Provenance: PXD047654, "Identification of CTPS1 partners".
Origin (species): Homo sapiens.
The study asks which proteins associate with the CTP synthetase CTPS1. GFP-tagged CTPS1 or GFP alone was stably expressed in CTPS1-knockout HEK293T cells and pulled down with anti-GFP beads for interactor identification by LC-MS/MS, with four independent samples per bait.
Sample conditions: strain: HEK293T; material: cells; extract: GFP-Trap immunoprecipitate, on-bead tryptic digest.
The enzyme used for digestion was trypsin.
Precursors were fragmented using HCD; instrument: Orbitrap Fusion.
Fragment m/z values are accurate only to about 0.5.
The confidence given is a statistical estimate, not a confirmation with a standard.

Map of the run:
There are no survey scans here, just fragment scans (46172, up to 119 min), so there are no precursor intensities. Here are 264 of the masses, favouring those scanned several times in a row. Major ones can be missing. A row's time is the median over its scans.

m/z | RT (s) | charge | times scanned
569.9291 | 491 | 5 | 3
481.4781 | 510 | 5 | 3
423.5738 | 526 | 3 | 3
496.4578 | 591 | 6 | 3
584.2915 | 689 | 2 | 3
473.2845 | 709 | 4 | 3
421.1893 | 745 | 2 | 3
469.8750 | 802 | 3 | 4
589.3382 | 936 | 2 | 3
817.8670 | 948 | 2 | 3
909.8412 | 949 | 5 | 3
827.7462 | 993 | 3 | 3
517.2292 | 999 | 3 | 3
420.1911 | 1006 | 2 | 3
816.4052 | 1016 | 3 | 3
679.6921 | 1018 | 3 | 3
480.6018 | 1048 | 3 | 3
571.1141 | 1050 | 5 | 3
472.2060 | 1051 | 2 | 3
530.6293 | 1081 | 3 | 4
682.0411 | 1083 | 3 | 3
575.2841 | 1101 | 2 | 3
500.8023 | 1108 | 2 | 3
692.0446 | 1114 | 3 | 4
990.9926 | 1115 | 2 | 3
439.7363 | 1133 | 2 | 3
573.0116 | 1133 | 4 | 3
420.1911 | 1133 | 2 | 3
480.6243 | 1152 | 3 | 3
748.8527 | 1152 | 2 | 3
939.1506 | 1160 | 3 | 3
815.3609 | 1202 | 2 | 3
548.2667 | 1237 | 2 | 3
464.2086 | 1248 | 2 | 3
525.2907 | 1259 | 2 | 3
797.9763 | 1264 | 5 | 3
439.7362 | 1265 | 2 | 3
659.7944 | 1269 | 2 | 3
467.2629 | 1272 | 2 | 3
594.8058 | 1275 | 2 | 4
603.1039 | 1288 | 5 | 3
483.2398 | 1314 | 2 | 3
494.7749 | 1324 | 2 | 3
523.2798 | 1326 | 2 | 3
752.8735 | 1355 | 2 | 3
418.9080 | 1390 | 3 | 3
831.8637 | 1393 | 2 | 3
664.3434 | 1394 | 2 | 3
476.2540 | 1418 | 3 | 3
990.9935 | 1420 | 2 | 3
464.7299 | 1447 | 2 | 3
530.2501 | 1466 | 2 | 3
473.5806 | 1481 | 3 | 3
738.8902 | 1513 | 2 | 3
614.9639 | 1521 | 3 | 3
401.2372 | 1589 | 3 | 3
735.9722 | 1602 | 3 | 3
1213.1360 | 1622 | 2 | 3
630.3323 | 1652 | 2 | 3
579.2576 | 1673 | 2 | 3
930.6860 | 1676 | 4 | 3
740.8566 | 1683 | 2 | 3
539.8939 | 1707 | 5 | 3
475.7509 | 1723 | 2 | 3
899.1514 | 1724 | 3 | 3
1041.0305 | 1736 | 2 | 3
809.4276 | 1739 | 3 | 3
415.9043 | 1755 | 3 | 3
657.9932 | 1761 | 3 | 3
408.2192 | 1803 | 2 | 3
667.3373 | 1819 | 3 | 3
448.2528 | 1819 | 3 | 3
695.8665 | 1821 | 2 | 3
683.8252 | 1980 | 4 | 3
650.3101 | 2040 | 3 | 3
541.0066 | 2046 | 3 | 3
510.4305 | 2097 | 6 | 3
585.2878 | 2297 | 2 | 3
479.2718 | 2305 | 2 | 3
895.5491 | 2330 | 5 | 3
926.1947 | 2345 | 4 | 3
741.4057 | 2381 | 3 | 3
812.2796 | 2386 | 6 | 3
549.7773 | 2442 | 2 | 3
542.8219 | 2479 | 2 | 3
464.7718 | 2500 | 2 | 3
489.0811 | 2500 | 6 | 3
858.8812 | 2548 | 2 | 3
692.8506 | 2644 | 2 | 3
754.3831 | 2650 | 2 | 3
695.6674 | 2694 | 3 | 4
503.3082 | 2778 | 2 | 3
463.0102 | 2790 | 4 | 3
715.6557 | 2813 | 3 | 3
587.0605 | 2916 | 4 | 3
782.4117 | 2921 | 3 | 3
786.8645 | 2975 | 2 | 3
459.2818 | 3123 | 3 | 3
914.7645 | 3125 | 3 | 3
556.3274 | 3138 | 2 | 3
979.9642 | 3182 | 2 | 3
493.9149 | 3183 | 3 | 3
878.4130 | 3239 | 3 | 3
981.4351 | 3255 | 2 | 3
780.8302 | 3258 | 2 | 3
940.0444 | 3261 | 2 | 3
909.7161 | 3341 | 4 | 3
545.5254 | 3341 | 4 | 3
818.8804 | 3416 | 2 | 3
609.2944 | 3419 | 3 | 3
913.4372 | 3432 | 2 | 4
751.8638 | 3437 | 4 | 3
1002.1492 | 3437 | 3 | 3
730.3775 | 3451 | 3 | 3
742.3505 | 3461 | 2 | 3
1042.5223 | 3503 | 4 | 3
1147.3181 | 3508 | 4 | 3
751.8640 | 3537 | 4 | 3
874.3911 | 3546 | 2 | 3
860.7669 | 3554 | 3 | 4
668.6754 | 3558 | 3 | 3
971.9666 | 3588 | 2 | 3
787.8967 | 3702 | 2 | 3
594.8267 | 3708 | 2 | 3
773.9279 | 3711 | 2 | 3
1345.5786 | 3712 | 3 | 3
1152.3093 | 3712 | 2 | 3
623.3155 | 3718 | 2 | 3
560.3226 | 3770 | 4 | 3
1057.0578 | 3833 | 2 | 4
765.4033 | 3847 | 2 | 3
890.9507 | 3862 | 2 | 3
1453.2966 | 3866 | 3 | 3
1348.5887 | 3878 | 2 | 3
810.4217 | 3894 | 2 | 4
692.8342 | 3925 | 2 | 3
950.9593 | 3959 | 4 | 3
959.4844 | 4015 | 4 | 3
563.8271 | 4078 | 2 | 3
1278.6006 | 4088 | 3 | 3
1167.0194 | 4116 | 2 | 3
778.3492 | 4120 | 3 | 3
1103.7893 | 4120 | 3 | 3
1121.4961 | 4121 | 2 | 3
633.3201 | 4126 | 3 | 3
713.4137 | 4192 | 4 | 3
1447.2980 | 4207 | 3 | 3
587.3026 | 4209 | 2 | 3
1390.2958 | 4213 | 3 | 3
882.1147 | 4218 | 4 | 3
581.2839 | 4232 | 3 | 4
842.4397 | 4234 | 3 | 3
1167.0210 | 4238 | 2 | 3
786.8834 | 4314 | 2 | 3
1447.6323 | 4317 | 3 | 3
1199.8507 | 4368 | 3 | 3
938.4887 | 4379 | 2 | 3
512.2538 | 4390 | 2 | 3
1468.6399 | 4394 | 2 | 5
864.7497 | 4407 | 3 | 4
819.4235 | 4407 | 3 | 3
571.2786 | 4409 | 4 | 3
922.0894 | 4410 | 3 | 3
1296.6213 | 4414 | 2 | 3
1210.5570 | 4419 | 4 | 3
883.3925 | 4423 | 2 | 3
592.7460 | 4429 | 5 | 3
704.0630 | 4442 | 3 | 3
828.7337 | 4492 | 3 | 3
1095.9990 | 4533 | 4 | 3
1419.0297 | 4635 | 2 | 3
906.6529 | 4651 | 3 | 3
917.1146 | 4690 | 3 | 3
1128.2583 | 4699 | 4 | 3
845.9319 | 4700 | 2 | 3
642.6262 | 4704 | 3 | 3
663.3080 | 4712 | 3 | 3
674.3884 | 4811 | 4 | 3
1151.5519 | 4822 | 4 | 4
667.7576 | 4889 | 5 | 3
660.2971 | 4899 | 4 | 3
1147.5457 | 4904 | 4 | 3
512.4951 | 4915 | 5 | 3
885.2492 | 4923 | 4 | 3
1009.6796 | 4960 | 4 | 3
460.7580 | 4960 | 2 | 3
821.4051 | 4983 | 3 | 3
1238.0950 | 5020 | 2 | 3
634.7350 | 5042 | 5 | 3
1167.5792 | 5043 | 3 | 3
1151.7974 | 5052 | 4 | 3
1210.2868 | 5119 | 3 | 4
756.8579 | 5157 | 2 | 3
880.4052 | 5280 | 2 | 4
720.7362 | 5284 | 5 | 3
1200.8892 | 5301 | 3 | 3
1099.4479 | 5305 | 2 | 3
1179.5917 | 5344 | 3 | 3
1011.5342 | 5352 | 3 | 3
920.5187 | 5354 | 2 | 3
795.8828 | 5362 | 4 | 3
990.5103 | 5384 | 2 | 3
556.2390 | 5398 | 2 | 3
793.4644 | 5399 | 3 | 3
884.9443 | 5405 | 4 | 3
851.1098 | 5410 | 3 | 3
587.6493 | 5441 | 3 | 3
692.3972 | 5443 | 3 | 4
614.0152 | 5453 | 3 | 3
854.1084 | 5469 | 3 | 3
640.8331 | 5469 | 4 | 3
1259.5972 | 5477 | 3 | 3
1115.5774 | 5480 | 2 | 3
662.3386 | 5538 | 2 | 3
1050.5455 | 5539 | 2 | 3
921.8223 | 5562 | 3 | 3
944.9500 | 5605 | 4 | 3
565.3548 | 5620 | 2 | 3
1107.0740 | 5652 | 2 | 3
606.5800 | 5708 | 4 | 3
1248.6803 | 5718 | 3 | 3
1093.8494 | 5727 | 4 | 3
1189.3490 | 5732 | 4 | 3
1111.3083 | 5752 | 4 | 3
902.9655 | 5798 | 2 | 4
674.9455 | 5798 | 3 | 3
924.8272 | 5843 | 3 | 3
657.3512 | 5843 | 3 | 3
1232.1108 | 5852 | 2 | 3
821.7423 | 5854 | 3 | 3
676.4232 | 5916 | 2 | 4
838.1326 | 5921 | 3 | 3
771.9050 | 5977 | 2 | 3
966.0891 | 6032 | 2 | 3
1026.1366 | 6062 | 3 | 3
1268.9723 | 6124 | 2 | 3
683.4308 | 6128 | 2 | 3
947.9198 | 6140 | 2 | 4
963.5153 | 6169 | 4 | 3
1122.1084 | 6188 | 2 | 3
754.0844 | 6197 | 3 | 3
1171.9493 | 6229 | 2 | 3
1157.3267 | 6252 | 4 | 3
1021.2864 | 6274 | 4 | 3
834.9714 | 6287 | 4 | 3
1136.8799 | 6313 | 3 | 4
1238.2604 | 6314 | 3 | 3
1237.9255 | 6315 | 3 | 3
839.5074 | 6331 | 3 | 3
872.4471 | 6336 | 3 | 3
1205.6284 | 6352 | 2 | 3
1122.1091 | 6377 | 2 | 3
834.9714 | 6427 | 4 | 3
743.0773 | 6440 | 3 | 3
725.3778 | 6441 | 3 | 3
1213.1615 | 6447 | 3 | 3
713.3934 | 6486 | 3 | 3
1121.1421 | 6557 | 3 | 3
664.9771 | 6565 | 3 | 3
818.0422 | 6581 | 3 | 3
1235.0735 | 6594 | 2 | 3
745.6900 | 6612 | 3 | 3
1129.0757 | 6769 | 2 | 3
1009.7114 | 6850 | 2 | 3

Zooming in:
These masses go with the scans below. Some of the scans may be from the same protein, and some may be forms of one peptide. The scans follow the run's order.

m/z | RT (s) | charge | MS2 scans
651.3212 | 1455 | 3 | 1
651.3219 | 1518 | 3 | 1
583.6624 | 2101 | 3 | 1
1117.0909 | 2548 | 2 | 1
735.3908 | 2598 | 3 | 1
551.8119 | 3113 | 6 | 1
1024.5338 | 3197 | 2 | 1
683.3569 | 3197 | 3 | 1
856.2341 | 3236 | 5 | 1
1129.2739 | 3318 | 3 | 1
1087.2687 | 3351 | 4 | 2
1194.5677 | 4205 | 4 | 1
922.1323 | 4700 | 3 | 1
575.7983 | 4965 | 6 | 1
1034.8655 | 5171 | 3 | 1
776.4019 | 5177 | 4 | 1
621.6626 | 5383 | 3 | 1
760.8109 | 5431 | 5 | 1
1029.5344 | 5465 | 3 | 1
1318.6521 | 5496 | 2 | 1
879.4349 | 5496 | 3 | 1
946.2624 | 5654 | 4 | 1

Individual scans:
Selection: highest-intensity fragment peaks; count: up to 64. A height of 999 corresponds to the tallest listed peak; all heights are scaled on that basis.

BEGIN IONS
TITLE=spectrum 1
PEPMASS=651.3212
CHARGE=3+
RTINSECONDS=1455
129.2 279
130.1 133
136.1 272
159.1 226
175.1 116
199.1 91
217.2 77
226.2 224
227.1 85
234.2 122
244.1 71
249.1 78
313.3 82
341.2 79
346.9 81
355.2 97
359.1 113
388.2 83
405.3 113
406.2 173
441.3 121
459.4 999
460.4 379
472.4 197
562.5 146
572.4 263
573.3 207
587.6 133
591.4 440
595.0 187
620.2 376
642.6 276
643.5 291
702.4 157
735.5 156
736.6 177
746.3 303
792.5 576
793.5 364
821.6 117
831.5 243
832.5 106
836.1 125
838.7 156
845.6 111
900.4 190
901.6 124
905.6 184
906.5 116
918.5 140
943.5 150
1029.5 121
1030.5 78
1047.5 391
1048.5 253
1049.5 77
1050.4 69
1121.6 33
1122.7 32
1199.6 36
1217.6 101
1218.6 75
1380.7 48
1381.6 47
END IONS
Top hit: KDAEEEESELGYIPKSK [99%]
From: YLP motif-containing protein 1 (YLPM1, P49750)
Fragment ions: 129.2 y_1-H2O, 136.1 Imm-Y, 217.2 y_2-NH3, 226.2 b_2-H2O, 234.2 y_2, 244.1 b_2, 441.3 y_4-H2O, 459.4 y_4, 460.4 y_4 M+1, 572.4 y_5, 702.4 b_6, 735.5 y_6, 792.5 y_7, 793.5 y_7 M+1, 831.5 b_7, 832.5 b_7 M+1, 900.4 b_8-H2O, 901.6 b_8-H2O M+1, 905.6 y_8, 906.5 y_8 M+1, 918.5 b_8, 1029.5 b_9-H2O, 1047.5 b_9, 1048.5 b_9 M+1, 1121.6 y_10, 1199.6 b_11-H2O, 1217.6 b_11, 1218.6 b_11 M+1, 1380.7 b_12, 1381.6 b_12 M+1

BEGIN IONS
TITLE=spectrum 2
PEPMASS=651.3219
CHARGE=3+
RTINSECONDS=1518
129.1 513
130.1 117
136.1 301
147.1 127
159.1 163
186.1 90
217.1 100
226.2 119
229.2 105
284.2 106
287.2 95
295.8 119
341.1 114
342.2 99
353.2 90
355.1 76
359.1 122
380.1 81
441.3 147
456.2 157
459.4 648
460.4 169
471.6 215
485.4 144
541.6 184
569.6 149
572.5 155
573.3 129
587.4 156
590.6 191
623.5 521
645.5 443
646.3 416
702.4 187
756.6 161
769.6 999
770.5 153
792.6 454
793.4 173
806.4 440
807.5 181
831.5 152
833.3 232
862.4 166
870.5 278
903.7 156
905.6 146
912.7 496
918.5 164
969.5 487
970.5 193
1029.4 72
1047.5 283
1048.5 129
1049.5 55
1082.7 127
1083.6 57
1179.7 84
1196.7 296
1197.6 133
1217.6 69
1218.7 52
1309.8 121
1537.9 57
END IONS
Same precursor as scan 1. Recurring here: scan 1's b_7, b_8, b_9, b_11, y_4, y_5, y_7 and y_8.
Top hit: KDAEEEESELGYIPKSK [99%]
From: YLP motif-containing protein 1 (YLPM1, P49750)
Fragment ions: 129.1 y_1-H2O, 136.1 Imm-Y, 147.1 y_1, 217.1 y_2-NH3, 226.2 b_2-H2O, 287.2 b_5(2+) or a_3, 441.3 y_4-H2O, 459.4 y_4, 460.4 y_4 M+1, 572.5 y_5, 645.5 precursor-H2O(3+), 702.4 b_6, 792.6 y_7, 793.4 y_7 M+1, 831.5 b_7, 903.7 b_16(2+) or y_16-H2O(2+), 905.6 y_8, 912.7 y_16(2+), 918.5 b_8, 1029.4 b_9-H2O, 1047.5 b_9, 1048.5 b_9 M+1, 1217.6 b_11, 1218.7 b_11 M+1

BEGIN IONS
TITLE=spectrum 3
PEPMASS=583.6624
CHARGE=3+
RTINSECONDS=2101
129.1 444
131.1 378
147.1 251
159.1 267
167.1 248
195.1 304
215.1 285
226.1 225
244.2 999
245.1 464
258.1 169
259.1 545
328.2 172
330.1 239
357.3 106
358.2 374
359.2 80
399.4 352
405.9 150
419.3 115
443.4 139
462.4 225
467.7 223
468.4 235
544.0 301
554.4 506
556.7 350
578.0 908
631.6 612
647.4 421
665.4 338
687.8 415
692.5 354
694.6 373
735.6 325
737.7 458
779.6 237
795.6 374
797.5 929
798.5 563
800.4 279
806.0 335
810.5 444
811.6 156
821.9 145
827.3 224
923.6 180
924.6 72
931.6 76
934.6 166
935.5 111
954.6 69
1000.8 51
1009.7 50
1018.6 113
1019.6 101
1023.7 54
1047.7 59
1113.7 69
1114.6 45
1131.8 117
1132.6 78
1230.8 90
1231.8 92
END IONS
Top hit: QM[+15.9949]VIDVLHPGKATVPK [99%]
From: Small ribosomal subunit protein eS24 (RPS24, P62847)
Fragment ions: 129.1 y_1-H2O, 147.1 y_1, 226.1 y_2-H2O, 244.2 y_2, 258.1 b_2-H2O or y_5(2+), 259.1 b_2-NH3, 357.3 b_3-H2O, 399.4 y_8(2+), 467.7 y_9(2+) or b_8-H2O(2+), 578.0 precursor-H2O(3+), 631.6 y_12(2+), 687.8 y_13(2+), 737.7 y_14(2+), 797.5 y_8, 798.5 y_8 M+1, 934.6 y_9, 935.5 y_9 M+1, 1047.7 y_10

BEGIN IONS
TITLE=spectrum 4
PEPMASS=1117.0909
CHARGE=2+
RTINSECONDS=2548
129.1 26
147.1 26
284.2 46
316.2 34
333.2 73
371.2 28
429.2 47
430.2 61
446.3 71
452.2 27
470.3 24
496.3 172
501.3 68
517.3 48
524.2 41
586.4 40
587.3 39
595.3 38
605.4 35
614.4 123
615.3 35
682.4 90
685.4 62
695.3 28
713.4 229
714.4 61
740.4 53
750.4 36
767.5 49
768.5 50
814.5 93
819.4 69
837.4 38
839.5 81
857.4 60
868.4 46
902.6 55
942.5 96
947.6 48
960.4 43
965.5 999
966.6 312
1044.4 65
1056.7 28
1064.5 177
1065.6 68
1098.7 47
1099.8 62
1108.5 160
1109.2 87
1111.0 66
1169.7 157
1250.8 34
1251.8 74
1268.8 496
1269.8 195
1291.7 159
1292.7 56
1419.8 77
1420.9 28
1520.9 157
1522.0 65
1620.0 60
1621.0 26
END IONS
Top hit: GKEDALVTKNLVPGESVYGEK [99%]
From: rRNA 2'-O-methyltransferase fibrillarin (FBL, P22087)
Fragment ions: 129.1 y_1-H2O, 147.1 y_1, 316.2 y_3-NH3, 333.2 y_3, 430.2 b_4, 496.3 y_4, 501.3 b_5, 586.4 a_6, 595.3 y_5, 614.4 b_6, 615.3 b_6 M+1, 682.4 y_6, 685.4 a_7, 713.4 b_7, 714.4 b_7 M+1, 814.5 b_8, 868.4 y_8, 902.6 y_17(2+), 942.5 b_9, 947.6 y_9-H2O, 965.5 y_9, 966.6 y_9 M+1, 1056.7 b_10, 1064.5 y_10, 1065.6 y_10 M+1, 1169.7 b_11, 1250.8 b_12-H2O, 1251.8 b_12-NH3, 1268.8 b_12, 1269.8 b_12 M+1, 1291.7 y_12, 1292.7 y_12 M+1, 1419.8 y_13, 1420.9 y_13 M+1, 1520.9 y_14, 1522.0 y_14 M+1, 1620.0 y_15

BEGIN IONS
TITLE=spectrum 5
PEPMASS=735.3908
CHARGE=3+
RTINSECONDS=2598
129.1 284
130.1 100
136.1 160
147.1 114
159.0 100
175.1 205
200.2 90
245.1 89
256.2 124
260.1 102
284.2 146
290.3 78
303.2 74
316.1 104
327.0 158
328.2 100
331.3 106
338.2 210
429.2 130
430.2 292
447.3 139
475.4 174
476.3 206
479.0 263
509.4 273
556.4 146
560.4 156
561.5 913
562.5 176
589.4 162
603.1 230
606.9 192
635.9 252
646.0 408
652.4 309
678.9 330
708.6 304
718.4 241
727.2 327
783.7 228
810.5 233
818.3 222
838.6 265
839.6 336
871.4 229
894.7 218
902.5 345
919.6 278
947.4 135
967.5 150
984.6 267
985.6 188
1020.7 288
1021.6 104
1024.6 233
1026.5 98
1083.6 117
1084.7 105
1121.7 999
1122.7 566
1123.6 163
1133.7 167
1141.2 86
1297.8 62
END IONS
Top hit: EDALVTKNLVPGESVYGEKR [99%]
From: rRNA 2'-O-methyltransferase fibrillarin (FBL, P22087)
Fragment ions: 136.1 Imm-Y, 175.1 y_1, 245.1 b_2, 303.2 y_2, 316.1 b_3, 429.2 b_4, 561.5 y_10(2+), 652.4 y_5, 727.2 b_14(2+), 838.6 y_7, 871.4 b_8, 967.5 y_8, 984.6 b_9, 985.6 b_9 M+1, 1024.6 y_9, 1083.6 b_10, 1121.7 y_10, 1122.7 y_10 M+1

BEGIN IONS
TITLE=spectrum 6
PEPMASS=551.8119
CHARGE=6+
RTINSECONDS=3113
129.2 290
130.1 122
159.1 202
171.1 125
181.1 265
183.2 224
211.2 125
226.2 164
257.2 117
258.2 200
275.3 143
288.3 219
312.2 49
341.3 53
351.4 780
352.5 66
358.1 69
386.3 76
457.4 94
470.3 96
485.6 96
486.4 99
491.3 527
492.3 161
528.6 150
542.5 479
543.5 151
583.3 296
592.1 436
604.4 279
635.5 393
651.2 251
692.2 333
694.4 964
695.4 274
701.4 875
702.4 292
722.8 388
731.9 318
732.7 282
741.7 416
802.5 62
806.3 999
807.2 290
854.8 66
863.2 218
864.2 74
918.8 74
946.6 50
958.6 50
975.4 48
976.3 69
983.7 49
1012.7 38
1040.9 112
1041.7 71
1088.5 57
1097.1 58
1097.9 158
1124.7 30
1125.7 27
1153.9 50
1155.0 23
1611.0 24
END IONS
Top hit: IGPKKPLPDHVSIVEPKDEILPTTPISEQK [99%]
From: Small ribosomal subunit protein uS3 (RPS3, P23396)
Fragment ions: 129.2 y_1-H2O, 171.1 b_2, 257.2 y_2-H2O, 258.2 y_2-NH3, 275.3 y_2, 351.4 y_6(2+), 386.3 y_3-H2O, 491.3 y_4, 492.3 y_4 M+1, 542.5 b_10(2+), 592.1 b_11(2+), 604.4 y_5, 635.5 b_12(2+), 651.2 b_18(3+), 692.2 b_13(2+), 694.4 b_19(3+), 701.4 y_6, 702.4 y_6 M+1, 731.9 b_20(3+), 741.7 b_14(2+) or y_20(3+), 802.5 y_7, 806.3 b_15(2+), 854.8 b_16(2+), 918.8 b_17(2+), 946.6 b_9, 976.3 b_18(2+), 983.7 y_9-NH3, 1040.9 b_19(2+), 1097.1 b_20(2+), 1153.9 b_21(2+), 1611.0 b_15

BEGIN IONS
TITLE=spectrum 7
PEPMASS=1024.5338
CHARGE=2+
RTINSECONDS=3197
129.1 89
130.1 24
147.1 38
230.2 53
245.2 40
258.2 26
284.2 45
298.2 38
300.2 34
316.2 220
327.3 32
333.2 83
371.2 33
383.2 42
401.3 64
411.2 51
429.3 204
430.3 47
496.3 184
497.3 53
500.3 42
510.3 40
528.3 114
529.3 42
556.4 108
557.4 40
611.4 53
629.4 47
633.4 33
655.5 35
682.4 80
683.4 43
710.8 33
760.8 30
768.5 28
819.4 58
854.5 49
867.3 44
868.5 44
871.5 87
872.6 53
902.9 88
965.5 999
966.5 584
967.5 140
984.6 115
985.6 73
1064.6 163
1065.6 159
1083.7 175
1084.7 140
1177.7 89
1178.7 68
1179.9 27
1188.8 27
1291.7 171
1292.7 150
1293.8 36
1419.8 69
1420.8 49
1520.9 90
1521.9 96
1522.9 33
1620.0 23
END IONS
Relative to scan 5, this peptide measures about 156.10 Da lighter. Recurring here: that scan's b_2, b_3, b_4, b_8, b_9 and b_10. Shifted by that mass: scan 5's y_2 to 147.1 (y_1 here), y_5 to 496.3 (y_4 here), y_7 to 682.4 (y_6 here), y_9 to 868.5 (y_8 here), y_10 to 965.5 (y_9 here).
Top hit: EDALVTKNLVPGESVYGEK [99%]
From: rRNA 2'-O-methyltransferase fibrillarin (FBL, P22087)
Fragment ions: 129.1 y_1-H2O, 147.1 y_1, 245.2 b_2, 258.2 y_2-H2O, 298.2 b_3-H2O, 316.2 b_3, 333.2 y_3, 401.3 a_4, 411.2 b_4-H2O, 429.3 b_4, 430.3 b_4 M+1, 496.3 y_4, 497.3 y_4 M+1, 500.3 a_5, 510.3 b_5-H2O, 528.3 b_5, 529.3 b_5 M+1, 611.4 b_6-H2O, 629.4 b_6, 682.4 y_6, 683.4 y_6 M+1, 854.5 b_8-NH3, 868.5 y_8, 871.5 b_8, 872.6 b_8 M+1, 902.9 y_17(2+), 965.5 y_9, 966.5 y_9 M+1, 984.6 b_9, 985.6 b_9 M+1, 1064.6 y_10, 1083.7 b_10, 1084.7 b_10 M+1, 1177.7 y_11, 1178.7 y_11 M+1, 1291.7 y_12, 1292.7 y_12 M+1, 1419.8 y_13, 1420.8 y_13 M+1, 1520.9 y_14, 1521.9 y_14 M+1, 1620.0 y_15

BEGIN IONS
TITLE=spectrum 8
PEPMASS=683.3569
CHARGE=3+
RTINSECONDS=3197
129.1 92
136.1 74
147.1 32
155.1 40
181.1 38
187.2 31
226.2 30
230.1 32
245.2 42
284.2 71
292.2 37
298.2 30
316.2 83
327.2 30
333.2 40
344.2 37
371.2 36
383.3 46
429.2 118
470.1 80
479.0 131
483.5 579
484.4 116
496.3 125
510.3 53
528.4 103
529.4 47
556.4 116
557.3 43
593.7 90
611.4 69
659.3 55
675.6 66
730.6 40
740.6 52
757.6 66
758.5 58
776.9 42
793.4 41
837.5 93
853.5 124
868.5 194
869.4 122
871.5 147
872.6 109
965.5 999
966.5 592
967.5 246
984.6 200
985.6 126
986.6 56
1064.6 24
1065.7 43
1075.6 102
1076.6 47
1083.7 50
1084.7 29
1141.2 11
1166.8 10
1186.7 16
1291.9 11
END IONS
The same neutral mass as scan 7, in a different charge state and at about the same time. The peaks in common include scan 7's b_9, b_10, y_1, y_3, y_4, y_8, y_9 and y_10.
Top hit: EDALVTKNLVPGESVYGEK [99%]
From: rRNA 2'-O-methyltransferase fibrillarin (FBL, P22087)
Fragment ions: 129.1 y_1-H2O, 136.1 Imm-Y, 147.1 y_1, 245.2 b_2, 316.2 b_3, 333.2 y_3, 429.2 b_4, 483.5 y_9(2+), 496.3 y_4, 510.3 b_5-H2O, 528.4 b_5, 529.4 b_5 M+1, 776.9 b_15(2+), 793.4 y_7-H2O, 853.5 b_8-H2O, 868.5 y_8, 869.4 y_8 M+1, 871.5 b_8, 965.5 y_9, 966.5 y_9 M+1, 984.6 b_9, 985.6 b_9 M+1, 1064.6 y_10, 1065.7 b_10-H2O, 1083.7 b_10, 1084.7 b_10 M+1

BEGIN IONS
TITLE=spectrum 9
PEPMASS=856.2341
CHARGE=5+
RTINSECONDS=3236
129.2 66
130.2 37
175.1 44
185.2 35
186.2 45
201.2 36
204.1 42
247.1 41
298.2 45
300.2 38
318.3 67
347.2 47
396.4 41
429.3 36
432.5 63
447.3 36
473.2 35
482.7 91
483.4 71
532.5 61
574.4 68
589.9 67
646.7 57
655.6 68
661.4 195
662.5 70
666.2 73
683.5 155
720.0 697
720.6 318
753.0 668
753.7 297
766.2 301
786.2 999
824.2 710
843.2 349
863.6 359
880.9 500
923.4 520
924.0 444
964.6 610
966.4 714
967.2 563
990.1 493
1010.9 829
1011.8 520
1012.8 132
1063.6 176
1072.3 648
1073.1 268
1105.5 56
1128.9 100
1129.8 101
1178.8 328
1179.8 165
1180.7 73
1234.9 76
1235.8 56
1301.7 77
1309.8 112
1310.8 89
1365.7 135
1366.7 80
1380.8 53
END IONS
Top hit: TFRTERPVNSAALSPNYDHVVLGGGQEAMDVTTTSTRIGK as its M+1 isotope [80%]
From: Eukaryotic translation initiation factor 3 subunit I (EIF3I, Q13347), if the peptide is right
Fragment ions: 129.2 y_1-H2O, 186.2 y_2-H2O, 204.1 y_2, 300.2 y_3-NH3, 318.3 b_5(2+), 396.4 b_6(2+), 432.5 y_8(2+), 482.7 y_9(2+), 532.5 y_10(2+), 574.4 y_5, 589.9 y_11(2+), 655.6 y_12(2+), 661.4 y_6, 662.5 y_6 M+1, 753.0 b_20(3+), 766.2 b_14(2+), 786.2 b_21(3+), 863.6 y_8, 880.9 b_25(3+), 923.4 b_26(3+), 964.6 y_9, 966.4 b_27(3+), 990.1 b_28(3+), 1010.9 y_20(2+) or b_18(2+), 1063.6 y_10, 1072.3 b_30(3+), 1128.9 b_20(2+), 1178.8 y_11, 1179.8 y_11 M+1, 1309.8 y_12, 1310.8 y_12 M+1, 1380.8 y_13

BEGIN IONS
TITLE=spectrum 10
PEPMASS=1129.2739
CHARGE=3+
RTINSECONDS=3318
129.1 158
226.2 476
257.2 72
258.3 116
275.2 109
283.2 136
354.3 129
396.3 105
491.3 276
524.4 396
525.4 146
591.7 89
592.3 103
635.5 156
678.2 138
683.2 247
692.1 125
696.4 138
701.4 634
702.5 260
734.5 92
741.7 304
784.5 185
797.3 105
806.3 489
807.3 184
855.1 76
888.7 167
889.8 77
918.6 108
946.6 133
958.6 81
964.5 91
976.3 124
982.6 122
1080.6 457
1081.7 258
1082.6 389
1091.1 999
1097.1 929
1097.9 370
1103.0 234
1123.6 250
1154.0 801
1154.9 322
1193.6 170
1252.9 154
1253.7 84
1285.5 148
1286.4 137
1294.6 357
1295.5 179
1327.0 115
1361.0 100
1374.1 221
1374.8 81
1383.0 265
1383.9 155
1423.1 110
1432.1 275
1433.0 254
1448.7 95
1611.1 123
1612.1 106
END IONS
Compared with scan 6, the neutral mass is about 79.97 Da heavier. Recurring here: scan 6's b_13(2+), b_15, b_15(2+), b_18(2+), b_21(2+), y_2, y_4 and y_6.
Top hit: IGPKKPLPDHVSIVEPKDEILPTT[+79.9663]PISEQK [95%]
From: Small ribosomal subunit protein uS3 (RPS3, P23396)
Fragment ions: 257.2 y_2-H2O, 258.3 y_2-NH3, 275.2 y_2, 396.3 b_4, 491.3 y_4, 524.4 b_5, 525.4 b_5 M+1, 635.5 b_12(2+), 692.1 b_13(2+), 701.4 y_6, 702.5 y_6 M+1, 734.5 b_7, 741.7 b_14(2+), 784.5 y_7-H3PO4, 806.3 b_15(2+), 888.7 y_15(2+), 918.6 b_17(2+) or a_9, 946.6 b_9, 976.3 b_18(2+), 982.6 y_9-H3PO4, 1080.6 y_9, 1081.7 y_9 M+1, 1103.0 y_19(2+) or y_20-H3PO4(2+), 1123.6 precursor-H2O(3+), 1154.0 b_21(2+), 1193.6 y_10, 1252.9 b_23(2+), 1294.6 b_24-H3PO4(2+), 1327.0 y_23(2+), 1432.1 y_25(2+), 1448.7 b_26(2+), 1611.1 b_15, 1612.1 b_15 M+1

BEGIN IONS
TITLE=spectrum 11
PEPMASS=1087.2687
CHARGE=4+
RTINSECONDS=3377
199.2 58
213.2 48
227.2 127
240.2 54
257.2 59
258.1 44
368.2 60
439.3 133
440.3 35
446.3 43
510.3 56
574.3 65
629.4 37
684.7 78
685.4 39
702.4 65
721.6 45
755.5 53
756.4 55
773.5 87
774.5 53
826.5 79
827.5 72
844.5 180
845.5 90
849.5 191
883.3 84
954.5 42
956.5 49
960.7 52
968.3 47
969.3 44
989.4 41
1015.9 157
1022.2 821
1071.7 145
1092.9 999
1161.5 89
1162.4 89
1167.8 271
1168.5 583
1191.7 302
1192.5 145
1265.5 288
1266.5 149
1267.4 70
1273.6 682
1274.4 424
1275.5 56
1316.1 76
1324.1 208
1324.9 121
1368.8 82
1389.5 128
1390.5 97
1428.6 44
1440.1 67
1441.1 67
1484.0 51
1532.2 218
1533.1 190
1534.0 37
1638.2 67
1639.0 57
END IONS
Top hit: STEQQQAAPEPDPSTM[+15.9949]TPQEQQQ[+0.9840]YWYRQHLLSLQQR as its M+1 isotope [20%]; or STEQQQAAPEPDPSTM[+15.9949]TPQEQQQYWYRQ[+0.9840]HLLSLQQR as its M+1 isotope [15%]; or STEQQQAAPEPDPSTM[+15.9949]TPQEQQQYWYRQHLLSLQQ[+0.9840]R as its M+1 isotope [10%]; or STEQQQAAPEPDPSTM[+15.9949]TPQEQQQYWYRQHLLSLQQR as its M+2 isotope [10%]
From: YLP motif-containing protein 1 (YLPM1, P49750), if the peptide is right
Fragment ions, assuming the first: 446.3 b_4, 574.3 b_5, 685.4 b_6-NH3, 702.4 b_6, 721.6 y_11(2+), 755.5 b_7-H2O, 756.4 b_7-NH3, 773.5 b_7, 774.5 b_7 M+1, 826.5 b_8-H2O, 844.5 b_8 or y_19(3+), 1022.2 y_24(3+), 1092.9 y_26(3+), 1167.8 b_11 or y_28(3+), 1191.7 y_29(3+), 1265.5 y_19(2+) or b_12-NH3, 1316.1 y_20(2+), 1389.5 y_21(2+), 1440.1 y_22(2+), 1484.0 y_23(2+), 1532.2 y_24(2+), 1638.2 y_26(2+)

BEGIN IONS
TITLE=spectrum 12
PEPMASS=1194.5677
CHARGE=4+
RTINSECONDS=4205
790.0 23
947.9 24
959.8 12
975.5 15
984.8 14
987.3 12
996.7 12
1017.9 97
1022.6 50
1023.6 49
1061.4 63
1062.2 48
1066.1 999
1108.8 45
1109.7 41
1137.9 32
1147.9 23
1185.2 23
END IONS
Top hit: no peptide assigned

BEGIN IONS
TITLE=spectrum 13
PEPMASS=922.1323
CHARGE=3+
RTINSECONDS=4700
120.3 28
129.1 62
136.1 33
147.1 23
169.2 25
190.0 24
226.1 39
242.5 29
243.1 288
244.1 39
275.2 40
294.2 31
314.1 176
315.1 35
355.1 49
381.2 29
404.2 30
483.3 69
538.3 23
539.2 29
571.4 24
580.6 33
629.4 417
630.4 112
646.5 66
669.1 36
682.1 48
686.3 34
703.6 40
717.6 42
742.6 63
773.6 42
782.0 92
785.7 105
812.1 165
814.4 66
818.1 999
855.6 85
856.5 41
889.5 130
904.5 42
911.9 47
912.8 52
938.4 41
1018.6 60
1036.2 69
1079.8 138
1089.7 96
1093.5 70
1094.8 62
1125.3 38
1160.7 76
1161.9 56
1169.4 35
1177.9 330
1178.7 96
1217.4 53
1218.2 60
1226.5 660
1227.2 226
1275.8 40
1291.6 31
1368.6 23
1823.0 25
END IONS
Top hit: [+42.0106]-AEAPPVSGTFKFNTDAAEFIPQEKK [99%]
From: Transcriptional repressor NF-X1 (NFX1, Q12986)
Fragment ions: 129.1 y_1-H2O, 147.1 y_1, 243.1 b_2, 275.2 y_2, 314.1 b_3, 404.2 y_3, 629.4 y_5, 630.4 y_5 M+1, 742.6 y_6, 785.7 y_21(3+), 812.1 y_22-H2O(3+) or y_22-NH3(3+), 818.1 y_22(3+), 889.5 y_7, 938.4 b_18(2+), 1018.6 y_8, 1036.2 y_18(2+), 1079.8 y_19(2+), 1089.7 y_9, 1160.7 y_10, 1161.9 y_10 M+1, 1177.9 y_21(2+), 1226.5 y_22(2+), 1275.8 y_11

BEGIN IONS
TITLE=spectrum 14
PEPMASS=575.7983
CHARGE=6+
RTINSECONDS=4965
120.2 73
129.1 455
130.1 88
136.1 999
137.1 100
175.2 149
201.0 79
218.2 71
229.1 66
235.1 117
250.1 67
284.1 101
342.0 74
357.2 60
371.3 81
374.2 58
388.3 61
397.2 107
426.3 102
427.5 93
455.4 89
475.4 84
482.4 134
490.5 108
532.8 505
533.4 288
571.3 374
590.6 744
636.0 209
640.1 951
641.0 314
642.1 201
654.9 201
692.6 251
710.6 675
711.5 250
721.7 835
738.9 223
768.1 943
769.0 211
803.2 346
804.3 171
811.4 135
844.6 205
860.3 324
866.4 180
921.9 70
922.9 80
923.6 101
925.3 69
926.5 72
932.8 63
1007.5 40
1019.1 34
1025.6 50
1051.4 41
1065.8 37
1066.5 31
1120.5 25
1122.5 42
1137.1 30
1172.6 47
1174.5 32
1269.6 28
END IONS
Top hit: SM[+15.9949]KFVDGLMIHSGDPVNYYVDTAVRHVLLR as its M+1 isotope [90%]; or SMKFVDGLM[+15.9949]IHSGDPVNYYVDTAVRHVLLR as its M+1 isotope [5%]
From: Small ribosomal subunit protein uS3 (RPS3, P23396)
Fragment ions, assuming the first: 120.2 Imm-F, 136.1 Imm-Y, 175.2 y_1, 235.1 b_2, 397.2 y_6(2+), 482.4 y_8(2+) or y_4-H2O, 532.8 y_9(2+), 590.6 y_10(2+), 640.1 y_11(2+), 710.6 b_13(2+), 721.7 y_12(2+), 768.1 b_14(2+), 803.2 y_13(2+), 860.3 y_14(2+), 866.4 b_16(2+) or a_8, 922.9 b_17(2+), 1007.5 b_9-H2O, 1025.6 b_9, 1120.5 b_10-H2O

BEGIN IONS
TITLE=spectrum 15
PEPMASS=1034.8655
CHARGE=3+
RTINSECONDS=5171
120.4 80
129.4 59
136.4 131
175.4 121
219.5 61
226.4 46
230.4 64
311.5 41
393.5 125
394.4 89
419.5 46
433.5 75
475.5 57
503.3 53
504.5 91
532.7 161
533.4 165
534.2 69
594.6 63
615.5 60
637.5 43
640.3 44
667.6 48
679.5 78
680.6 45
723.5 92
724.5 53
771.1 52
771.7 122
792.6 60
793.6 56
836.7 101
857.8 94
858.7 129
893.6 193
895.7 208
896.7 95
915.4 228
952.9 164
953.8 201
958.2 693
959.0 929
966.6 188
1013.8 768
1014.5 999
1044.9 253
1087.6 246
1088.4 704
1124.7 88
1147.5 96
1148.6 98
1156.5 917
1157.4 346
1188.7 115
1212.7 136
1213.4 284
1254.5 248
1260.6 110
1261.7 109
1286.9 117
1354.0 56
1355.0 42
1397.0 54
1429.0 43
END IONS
Top hit: FVDGLM[+15.9949]IHSGDPVNYYVDTAVRHVLLR [90%]
From: Small ribosomal subunit protein uS3 (RPS3, P23396)
Fragment ions: 532.7 y_9(2+), 637.5 y_5, 679.5 b_6, 680.6 b_6 M+1, 771.1 y_20(3+), 792.6 b_7, 857.8 y_22(3+), 895.7 y_23(3+) or b_24-H2O(3+), 952.9 y_25(3+), 958.2 y_16(2+), 1087.6 y_19(2+), 1156.5 y_20(2+), 1188.7 b_11, 1212.7 y_21(2+), 1429.0 y_25(2+)

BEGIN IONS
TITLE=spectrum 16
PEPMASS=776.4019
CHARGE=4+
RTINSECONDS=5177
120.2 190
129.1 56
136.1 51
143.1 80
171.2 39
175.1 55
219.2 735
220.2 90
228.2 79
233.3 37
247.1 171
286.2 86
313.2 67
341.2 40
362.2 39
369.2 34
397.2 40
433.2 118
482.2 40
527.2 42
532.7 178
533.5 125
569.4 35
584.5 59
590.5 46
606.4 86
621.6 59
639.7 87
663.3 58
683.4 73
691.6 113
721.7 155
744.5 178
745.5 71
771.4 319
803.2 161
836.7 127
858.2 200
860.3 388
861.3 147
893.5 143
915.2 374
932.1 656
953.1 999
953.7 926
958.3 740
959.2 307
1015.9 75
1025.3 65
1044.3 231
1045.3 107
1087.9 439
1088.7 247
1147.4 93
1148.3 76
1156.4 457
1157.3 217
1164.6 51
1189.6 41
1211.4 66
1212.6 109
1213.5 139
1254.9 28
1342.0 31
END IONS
Same neutral mass as scan 15, at another charge and at about the same time. Shared peaks include scan 15's y_9(2+), y_16(2+), y_19(2+), y_20(2+), y_20(3+), y_21(2+), y_22(3+) and y_25(3+).
Top hit: FVDGLM[+15.9949]IHSGDPVNYYVDTAVRHVLLR [99%]
From: Small ribosomal subunit protein uS3 (RPS3, P23396)
Fragment ions: 120.2 Imm-F, 136.1 Imm-Y, 175.1 y_1, 219.2 a_2, 247.1 b_2, 362.2 b_3, 532.7 y_9(2+), 590.5 y_10(2+), 721.7 y_12(2+), 771.4 y_20(3+), 803.2 y_13(2+), 858.2 y_22(3+), 860.3 y_14(2+), 953.1 y_25(3+), 953.7 b_17-H2O(2+), 958.3 y_16(2+), 1015.9 y_17(2+), 1044.3 y_18(2+), 1087.9 y_19(2+), 1156.4 y_20(2+), 1212.6 y_21(2+)

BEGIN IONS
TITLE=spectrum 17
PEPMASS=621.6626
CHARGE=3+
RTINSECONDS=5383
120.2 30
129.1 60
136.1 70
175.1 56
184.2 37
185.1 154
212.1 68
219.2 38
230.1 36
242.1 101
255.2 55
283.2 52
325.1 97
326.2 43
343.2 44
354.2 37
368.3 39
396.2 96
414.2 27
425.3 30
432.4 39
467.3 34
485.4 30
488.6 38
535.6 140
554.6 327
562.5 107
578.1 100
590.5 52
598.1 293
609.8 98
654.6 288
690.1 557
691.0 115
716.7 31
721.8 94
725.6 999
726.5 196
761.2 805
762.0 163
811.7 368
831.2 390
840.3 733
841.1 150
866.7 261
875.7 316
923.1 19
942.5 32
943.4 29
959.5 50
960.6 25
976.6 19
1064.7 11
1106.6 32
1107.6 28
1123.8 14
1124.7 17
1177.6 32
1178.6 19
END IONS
Top hit: [+42.0106]-AAGTAAALAFLSQESRTR [99%]
From: Nucleoplasmin-3 (NPM3, O75607)
Fragment ions: 120.2 Imm-F, 175.1 y_1, 185.1 b_2, 242.1 b_3, 325.1 b_4-H2O or y_5(2+), 343.2 b_4, 396.2 b_5-H2O, 467.3 b_6-H2O, 485.4 b_6, 562.5 y_9(2+), 578.1 y_17-H2O(3+), 598.1 y_10(2+), 654.6 y_11(2+), 690.1 y_12(2+), 725.6 y_13(2+), 761.2 y_14(2+), 811.7 y_15(2+), 831.2 y_16-H2O(2+), 840.3 y_16(2+), 866.7 y_17-H2O(2+), 875.7 y_17(2+), 959.5 y_8-NH3, 960.6 y_8-NH3 M+1, 976.6 y_8, 1106.6 y_9-NH3, 1107.6 y_9-NH3 M+1, 1123.8 y_9, 1177.6 y_10-NH3, 1178.6 y_10-NH3 M+1

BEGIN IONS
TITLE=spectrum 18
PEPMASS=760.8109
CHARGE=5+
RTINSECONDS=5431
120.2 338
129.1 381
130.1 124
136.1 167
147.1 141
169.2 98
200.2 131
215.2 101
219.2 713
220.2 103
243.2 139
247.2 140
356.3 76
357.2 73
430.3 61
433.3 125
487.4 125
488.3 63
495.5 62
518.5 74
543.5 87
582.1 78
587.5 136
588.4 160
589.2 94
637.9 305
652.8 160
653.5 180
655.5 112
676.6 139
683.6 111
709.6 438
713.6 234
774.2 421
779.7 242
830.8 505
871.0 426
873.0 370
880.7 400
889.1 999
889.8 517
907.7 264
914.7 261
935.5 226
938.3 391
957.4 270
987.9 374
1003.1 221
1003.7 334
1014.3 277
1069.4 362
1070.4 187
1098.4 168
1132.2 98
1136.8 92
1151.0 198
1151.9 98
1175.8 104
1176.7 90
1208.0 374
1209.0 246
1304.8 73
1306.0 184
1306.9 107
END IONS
Top hit: FVDGLM[+15.9949]IHSGDPVNYYVDTAVRHVLLRQGVLGIK as its M+2 isotope [90%]
From: Small ribosomal subunit protein uS3 (RPS3, P23396)
Fragment ions: 120.2 Imm-F, 129.1 y_1-H2O, 136.1 Imm-Y, 147.1 y_1, 219.2 a_2, 243.2 y_2-NH3, 247.2 b_2, 430.3 y_4, 871.0 y_23(3+), 880.7 y_16(2+), 938.3 y_17(2+), 957.4 y_26(3+), 987.9 y_18(2+), 1003.1 y_27(3+), 1069.4 y_19(2+), 1151.0 y_20(2+), 1208.0 y_21(2+), 1306.0 y_23(2+)

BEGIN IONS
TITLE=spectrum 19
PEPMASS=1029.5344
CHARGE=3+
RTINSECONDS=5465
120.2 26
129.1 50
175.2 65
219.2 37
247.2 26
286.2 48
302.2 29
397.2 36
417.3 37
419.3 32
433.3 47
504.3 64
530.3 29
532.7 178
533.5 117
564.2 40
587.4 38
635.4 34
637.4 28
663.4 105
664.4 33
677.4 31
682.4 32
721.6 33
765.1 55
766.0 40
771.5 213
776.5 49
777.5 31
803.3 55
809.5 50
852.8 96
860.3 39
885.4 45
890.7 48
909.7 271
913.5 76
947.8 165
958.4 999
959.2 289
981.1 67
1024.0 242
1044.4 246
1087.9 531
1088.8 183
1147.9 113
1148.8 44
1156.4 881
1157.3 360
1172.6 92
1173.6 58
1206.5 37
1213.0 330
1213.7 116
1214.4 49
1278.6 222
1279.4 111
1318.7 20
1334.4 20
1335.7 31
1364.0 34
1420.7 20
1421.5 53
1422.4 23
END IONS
Compared with scan 15, this peptide measures about 15.99 Da lighter. Shared peaks include that scan's y_5, y_16(2+), y_19(2+), y_20(2+), y_20(3+) and y_21(2+). Shifted by that mass, divided by the ion's charge: scan 15's b_6 to 663.4, b_7 to 776.5, b_11 to 1172.6, y_22(3+) to 852.8, y_25(3+) to 947.8.
Top hit: FVDGLMIHSGDPVNYYVDTAVRHVLLR [99%]
From: Small ribosomal subunit protein uS3 (RPS3, P23396)
Fragment ions: 175.2 y_1, 219.2 a_2, 247.2 b_2, 419.3 b_4, 504.3 a_5, 637.4 y_5, 663.4 b_6, 664.4 b_6 M+1, 721.6 y_12(2+), 771.5 y_20(3+), 776.5 b_7, 777.5 b_7 M+1, 852.8 y_22(3+), 860.3 y_14(2+), 909.7 y_15(2+), 913.5 b_8, 947.8 y_25(3+), 958.4 y_16(2+), 1024.0 precursor-H2O(3+), 1044.4 y_18(2+), 1087.9 y_19(2+), 1147.9 b_21(2+) or y_20-NH3(2+), 1156.4 y_20(2+), 1172.6 b_11, 1173.6 b_11 M+1, 1213.0 y_21(2+), 1278.6 y_22(2+)

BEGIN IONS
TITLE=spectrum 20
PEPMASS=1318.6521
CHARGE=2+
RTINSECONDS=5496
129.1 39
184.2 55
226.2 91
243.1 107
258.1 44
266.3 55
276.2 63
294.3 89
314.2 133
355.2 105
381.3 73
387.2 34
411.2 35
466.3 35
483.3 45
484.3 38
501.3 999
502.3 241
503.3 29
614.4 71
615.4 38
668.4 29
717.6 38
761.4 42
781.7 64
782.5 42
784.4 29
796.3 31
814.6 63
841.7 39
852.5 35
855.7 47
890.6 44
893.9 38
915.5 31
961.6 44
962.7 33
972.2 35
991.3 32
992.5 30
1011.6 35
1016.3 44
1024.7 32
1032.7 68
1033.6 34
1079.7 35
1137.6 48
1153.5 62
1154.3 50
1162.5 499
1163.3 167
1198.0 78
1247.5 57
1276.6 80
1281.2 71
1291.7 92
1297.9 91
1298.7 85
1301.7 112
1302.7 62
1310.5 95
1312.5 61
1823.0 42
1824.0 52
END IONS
Relative to scan 13, this peptide measures about 128.09 Da lighter. Recurring here: scan 13's b_2 and b_3. Moved by the same mass: that scan's y_3 to 276.2 (y_2 here), y_5 to 501.3 (y_4 here), y_6 to 614.4 (y_5 here), y_7 to 761.4 (y_6 here), y_8 to 890.6 (y_7 here).
Top hit: [+42.0106]-AEAPPVSGTFKFNTDAAEFIPQEK [99%]
From: Transcriptional repressor NF-X1 (NFX1, Q12986)
Fragment ions: 129.1 y_1-H2O, 226.2 b_2-NH3, 243.1 b_2, 258.1 y_2-H2O, 276.2 y_2, 314.2 b_3, 387.2 y_3-NH3, 411.2 b_4, 483.3 y_4-H2O, 501.3 y_4, 502.3 y_4 M+1, 614.4 y_5, 615.4 y_5 M+1, 761.4 y_6, 852.5 b_9, 890.6 y_7, 961.6 y_8, 962.7 y_8 M+1, 972.2 y_17(2+), 1032.7 y_9, 1033.6 y_9 M+1, 1162.5 y_21(2+), 1310.5 precursor-NH3(2+)

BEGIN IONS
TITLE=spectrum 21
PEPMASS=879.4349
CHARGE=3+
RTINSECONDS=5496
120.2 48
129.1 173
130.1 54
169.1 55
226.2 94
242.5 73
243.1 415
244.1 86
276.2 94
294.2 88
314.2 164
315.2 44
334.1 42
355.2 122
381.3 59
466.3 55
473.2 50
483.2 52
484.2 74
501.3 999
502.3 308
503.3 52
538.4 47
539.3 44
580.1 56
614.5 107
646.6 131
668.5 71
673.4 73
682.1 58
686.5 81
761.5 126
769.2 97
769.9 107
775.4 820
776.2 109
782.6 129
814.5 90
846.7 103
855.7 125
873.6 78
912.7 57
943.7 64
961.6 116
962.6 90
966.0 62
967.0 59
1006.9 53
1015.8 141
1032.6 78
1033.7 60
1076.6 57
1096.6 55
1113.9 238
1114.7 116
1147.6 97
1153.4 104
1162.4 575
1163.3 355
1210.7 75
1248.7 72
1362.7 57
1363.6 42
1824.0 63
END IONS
Same neutral mass as scan 20, in a different charge state and at about the same time. Recurring here: that scan's b_3, y_2, y_4, y_5, y_6, y_8, y_9 and y_21(2+).
Top hit: [+42.0106]-AEAPPVSGTFKFNTDAAEFIPQEK [99%]
From: Transcriptional repressor NF-X1 (NFX1, Q12986)
Fragment ions: 120.2 Imm-F, 129.1 y_1-H2O, 226.2 b_2-NH3, 243.1 b_2, 276.2 y_2, 314.2 b_3, 381.3 y_6(2+), 484.2 y_4-NH3, 501.3 y_4, 502.3 y_4 M+1, 614.5 y_5, 682.1 y_12(2+), 761.5 y_6, 769.2 y_21-H2O(3+), 775.4 y_21(3+), 961.6 y_8, 962.6 y_8 M+1, 1015.8 y_18(2+), 1032.6 y_9, 1033.7 y_9 M+1, 1113.9 y_20(2+), 1147.6 y_10, 1153.4 y_21-H2O(2+), 1162.4 y_21(2+), 1248.7 y_11, 1362.7 y_12, 1363.6 y_12 M+1

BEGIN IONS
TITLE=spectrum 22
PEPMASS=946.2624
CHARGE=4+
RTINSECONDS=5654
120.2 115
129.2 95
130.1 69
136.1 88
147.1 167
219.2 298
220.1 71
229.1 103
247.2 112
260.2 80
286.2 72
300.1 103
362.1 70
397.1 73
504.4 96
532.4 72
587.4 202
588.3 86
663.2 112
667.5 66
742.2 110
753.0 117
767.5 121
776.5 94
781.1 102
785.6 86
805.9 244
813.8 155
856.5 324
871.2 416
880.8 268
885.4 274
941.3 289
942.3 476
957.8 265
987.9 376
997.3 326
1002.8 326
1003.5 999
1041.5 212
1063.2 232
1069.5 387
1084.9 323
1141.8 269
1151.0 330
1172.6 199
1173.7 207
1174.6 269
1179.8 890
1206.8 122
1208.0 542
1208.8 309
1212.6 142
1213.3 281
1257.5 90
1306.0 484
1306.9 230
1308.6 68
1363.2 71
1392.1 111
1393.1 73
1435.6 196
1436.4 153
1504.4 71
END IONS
Compared with scan 19, the neutral mass is about 695.44 Da heavier. The peaks in common include scan 19's b_2, b_6, b_7 and b_11. Moved by the same mass, divided by the ion's charge: scan 19's y_12(2+) to 1069.5 (y_19(2+) here), y_14(2+) to 1208.0 (y_21(2+) here), y_15(2+) to 1257.5 (y_22(2+) here), y_16(2+) to 1306.0 (y_23(2+) here), y_18(2+) to 1392.1 (y_25(2+) here).
Top hit: FVDGLMIHSGDPVNYYVDTAVRHVLLRQGVLGIK [99%]
From: Small ribosomal subunit protein uS3 (RPS3, P23396)
Fragment ions: 129.2 y_1-H2O, 136.1 Imm-Y, 147.1 y_1, 219.2 a_2, 229.1 b_2-H2O, 247.2 b_2, 260.2 y_2, 300.1 y_3-NH3, 362.1 b_3, 532.4 b_5, 663.2 b_6, 742.2 b_14(2+), 767.5 y_20(3+), 776.5 b_7, 871.2 y_23(3+), 880.8 y_16(2+), 885.4 a_8, 987.9 y_18(2+), 1002.8 y_27(3+) or b_18-H2O(2+), 1069.5 y_19(2+), 1141.8 y_20-H2O(2+), 1151.0 y_20(2+), 1172.6 b_11, 1179.8 y_32(3+), 1208.0 y_21(2+), 1257.5 y_22(2+), 1306.0 y_23(2+), 1363.2 y_24(2+), 1392.1 y_25(2+), 1435.6 y_26(2+)

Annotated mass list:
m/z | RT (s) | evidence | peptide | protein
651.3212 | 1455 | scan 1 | KDAEEEESELGYIPKSK | YLPM1
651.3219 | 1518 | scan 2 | KDAEEEESELGYIPKSK | YLPM1
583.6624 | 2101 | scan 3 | QM[+15.9949]VIDVLHPGKATVPK | RPS24
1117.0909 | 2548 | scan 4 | GKEDALVTKNLVPGESVYGEK | FBL
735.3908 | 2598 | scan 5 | EDALVTKNLVPGESVYGEKR | FBL
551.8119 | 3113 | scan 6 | IGPKKPLPDHVSIVEPKDEILPTTPISEQK | RPS3
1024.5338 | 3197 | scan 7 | EDALVTKNLVPGESVYGEK | FBL
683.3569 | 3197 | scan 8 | EDALVTKNLVPGESVYGEK | FBL
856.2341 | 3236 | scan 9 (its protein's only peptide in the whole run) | TFRTERPVNSAALSPNYDHVVLGGGQEAMDVTTTSTRIGK as its M+1 isotope (uncertain) | EIF3I, if the peptide is right (rests on one peptide)
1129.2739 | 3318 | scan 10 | IGPKKPLPDHVSIVEPKDEILPTT[+79.9663]PISEQK | RPS3
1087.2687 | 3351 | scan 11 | STEQQQAAPEPDPSTM[+15.9949]TPQEQQQ[+0.9840]YWYRQHLLSLQQR as its M+1 isotope (only a guess) | YLPM1, if the peptide is right
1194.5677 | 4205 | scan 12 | unlabelled | -
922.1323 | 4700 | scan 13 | [+42.0106]-AEAPPVSGTFKFNTDAAEFIPQEKK | NFX1
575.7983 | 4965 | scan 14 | SM[+15.9949]KFVDGLMIHSGDPVNYYVDTAVRHVLLR as its M+1 isotope (site uncertain) | RPS3
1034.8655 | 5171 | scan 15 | FVDGLM[+15.9949]IHSGDPVNYYVDTAVRHVLLR | RPS3
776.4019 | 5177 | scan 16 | FVDGLM[+15.9949]IHSGDPVNYYVDTAVRHVLLR | RPS3
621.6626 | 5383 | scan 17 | [+42.0106]-AAGTAAALAFLSQESRTR | NPM3
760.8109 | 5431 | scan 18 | FVDGLM[+15.9949]IHSGDPVNYYVDTAVRHVLLRQGVLGIK as its M+2 isotope | RPS3
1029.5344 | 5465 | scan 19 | FVDGLMIHSGDPVNYYVDTAVRHVLLR | RPS3
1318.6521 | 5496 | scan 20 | [+42.0106]-AEAPPVSGTFKFNTDAAEFIPQEK | NFX1
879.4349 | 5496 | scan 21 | [+42.0106]-AEAPPVSGTFKFNTDAAEFIPQEK | NFX1
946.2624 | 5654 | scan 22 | FVDGLMIHSGDPVNYYVDTAVRHVLLRQGVLGIK | RPS3

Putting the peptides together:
- Scans 4, 5, 7 and 8: 3 peptides of rRNA 2'-O-methyltransferase fibrillarin (FBL, P22087). These scans cover residues 101-122 of its 321 residues.
- Scans 6, 10, 14, 15, 16, 18, 19 and 22: 4 peptides of Small ribosomal subunit protein uS3 (RPS3, P23396). These scans cover residues 149-185 and 198-227 of its 243 residues.
- Scans 13, 20 and 21: 2 peptides of Transcriptional repressor NF-X1 (NFX1, Q12986). These scans cover residues 2-26 of its 1120 residues.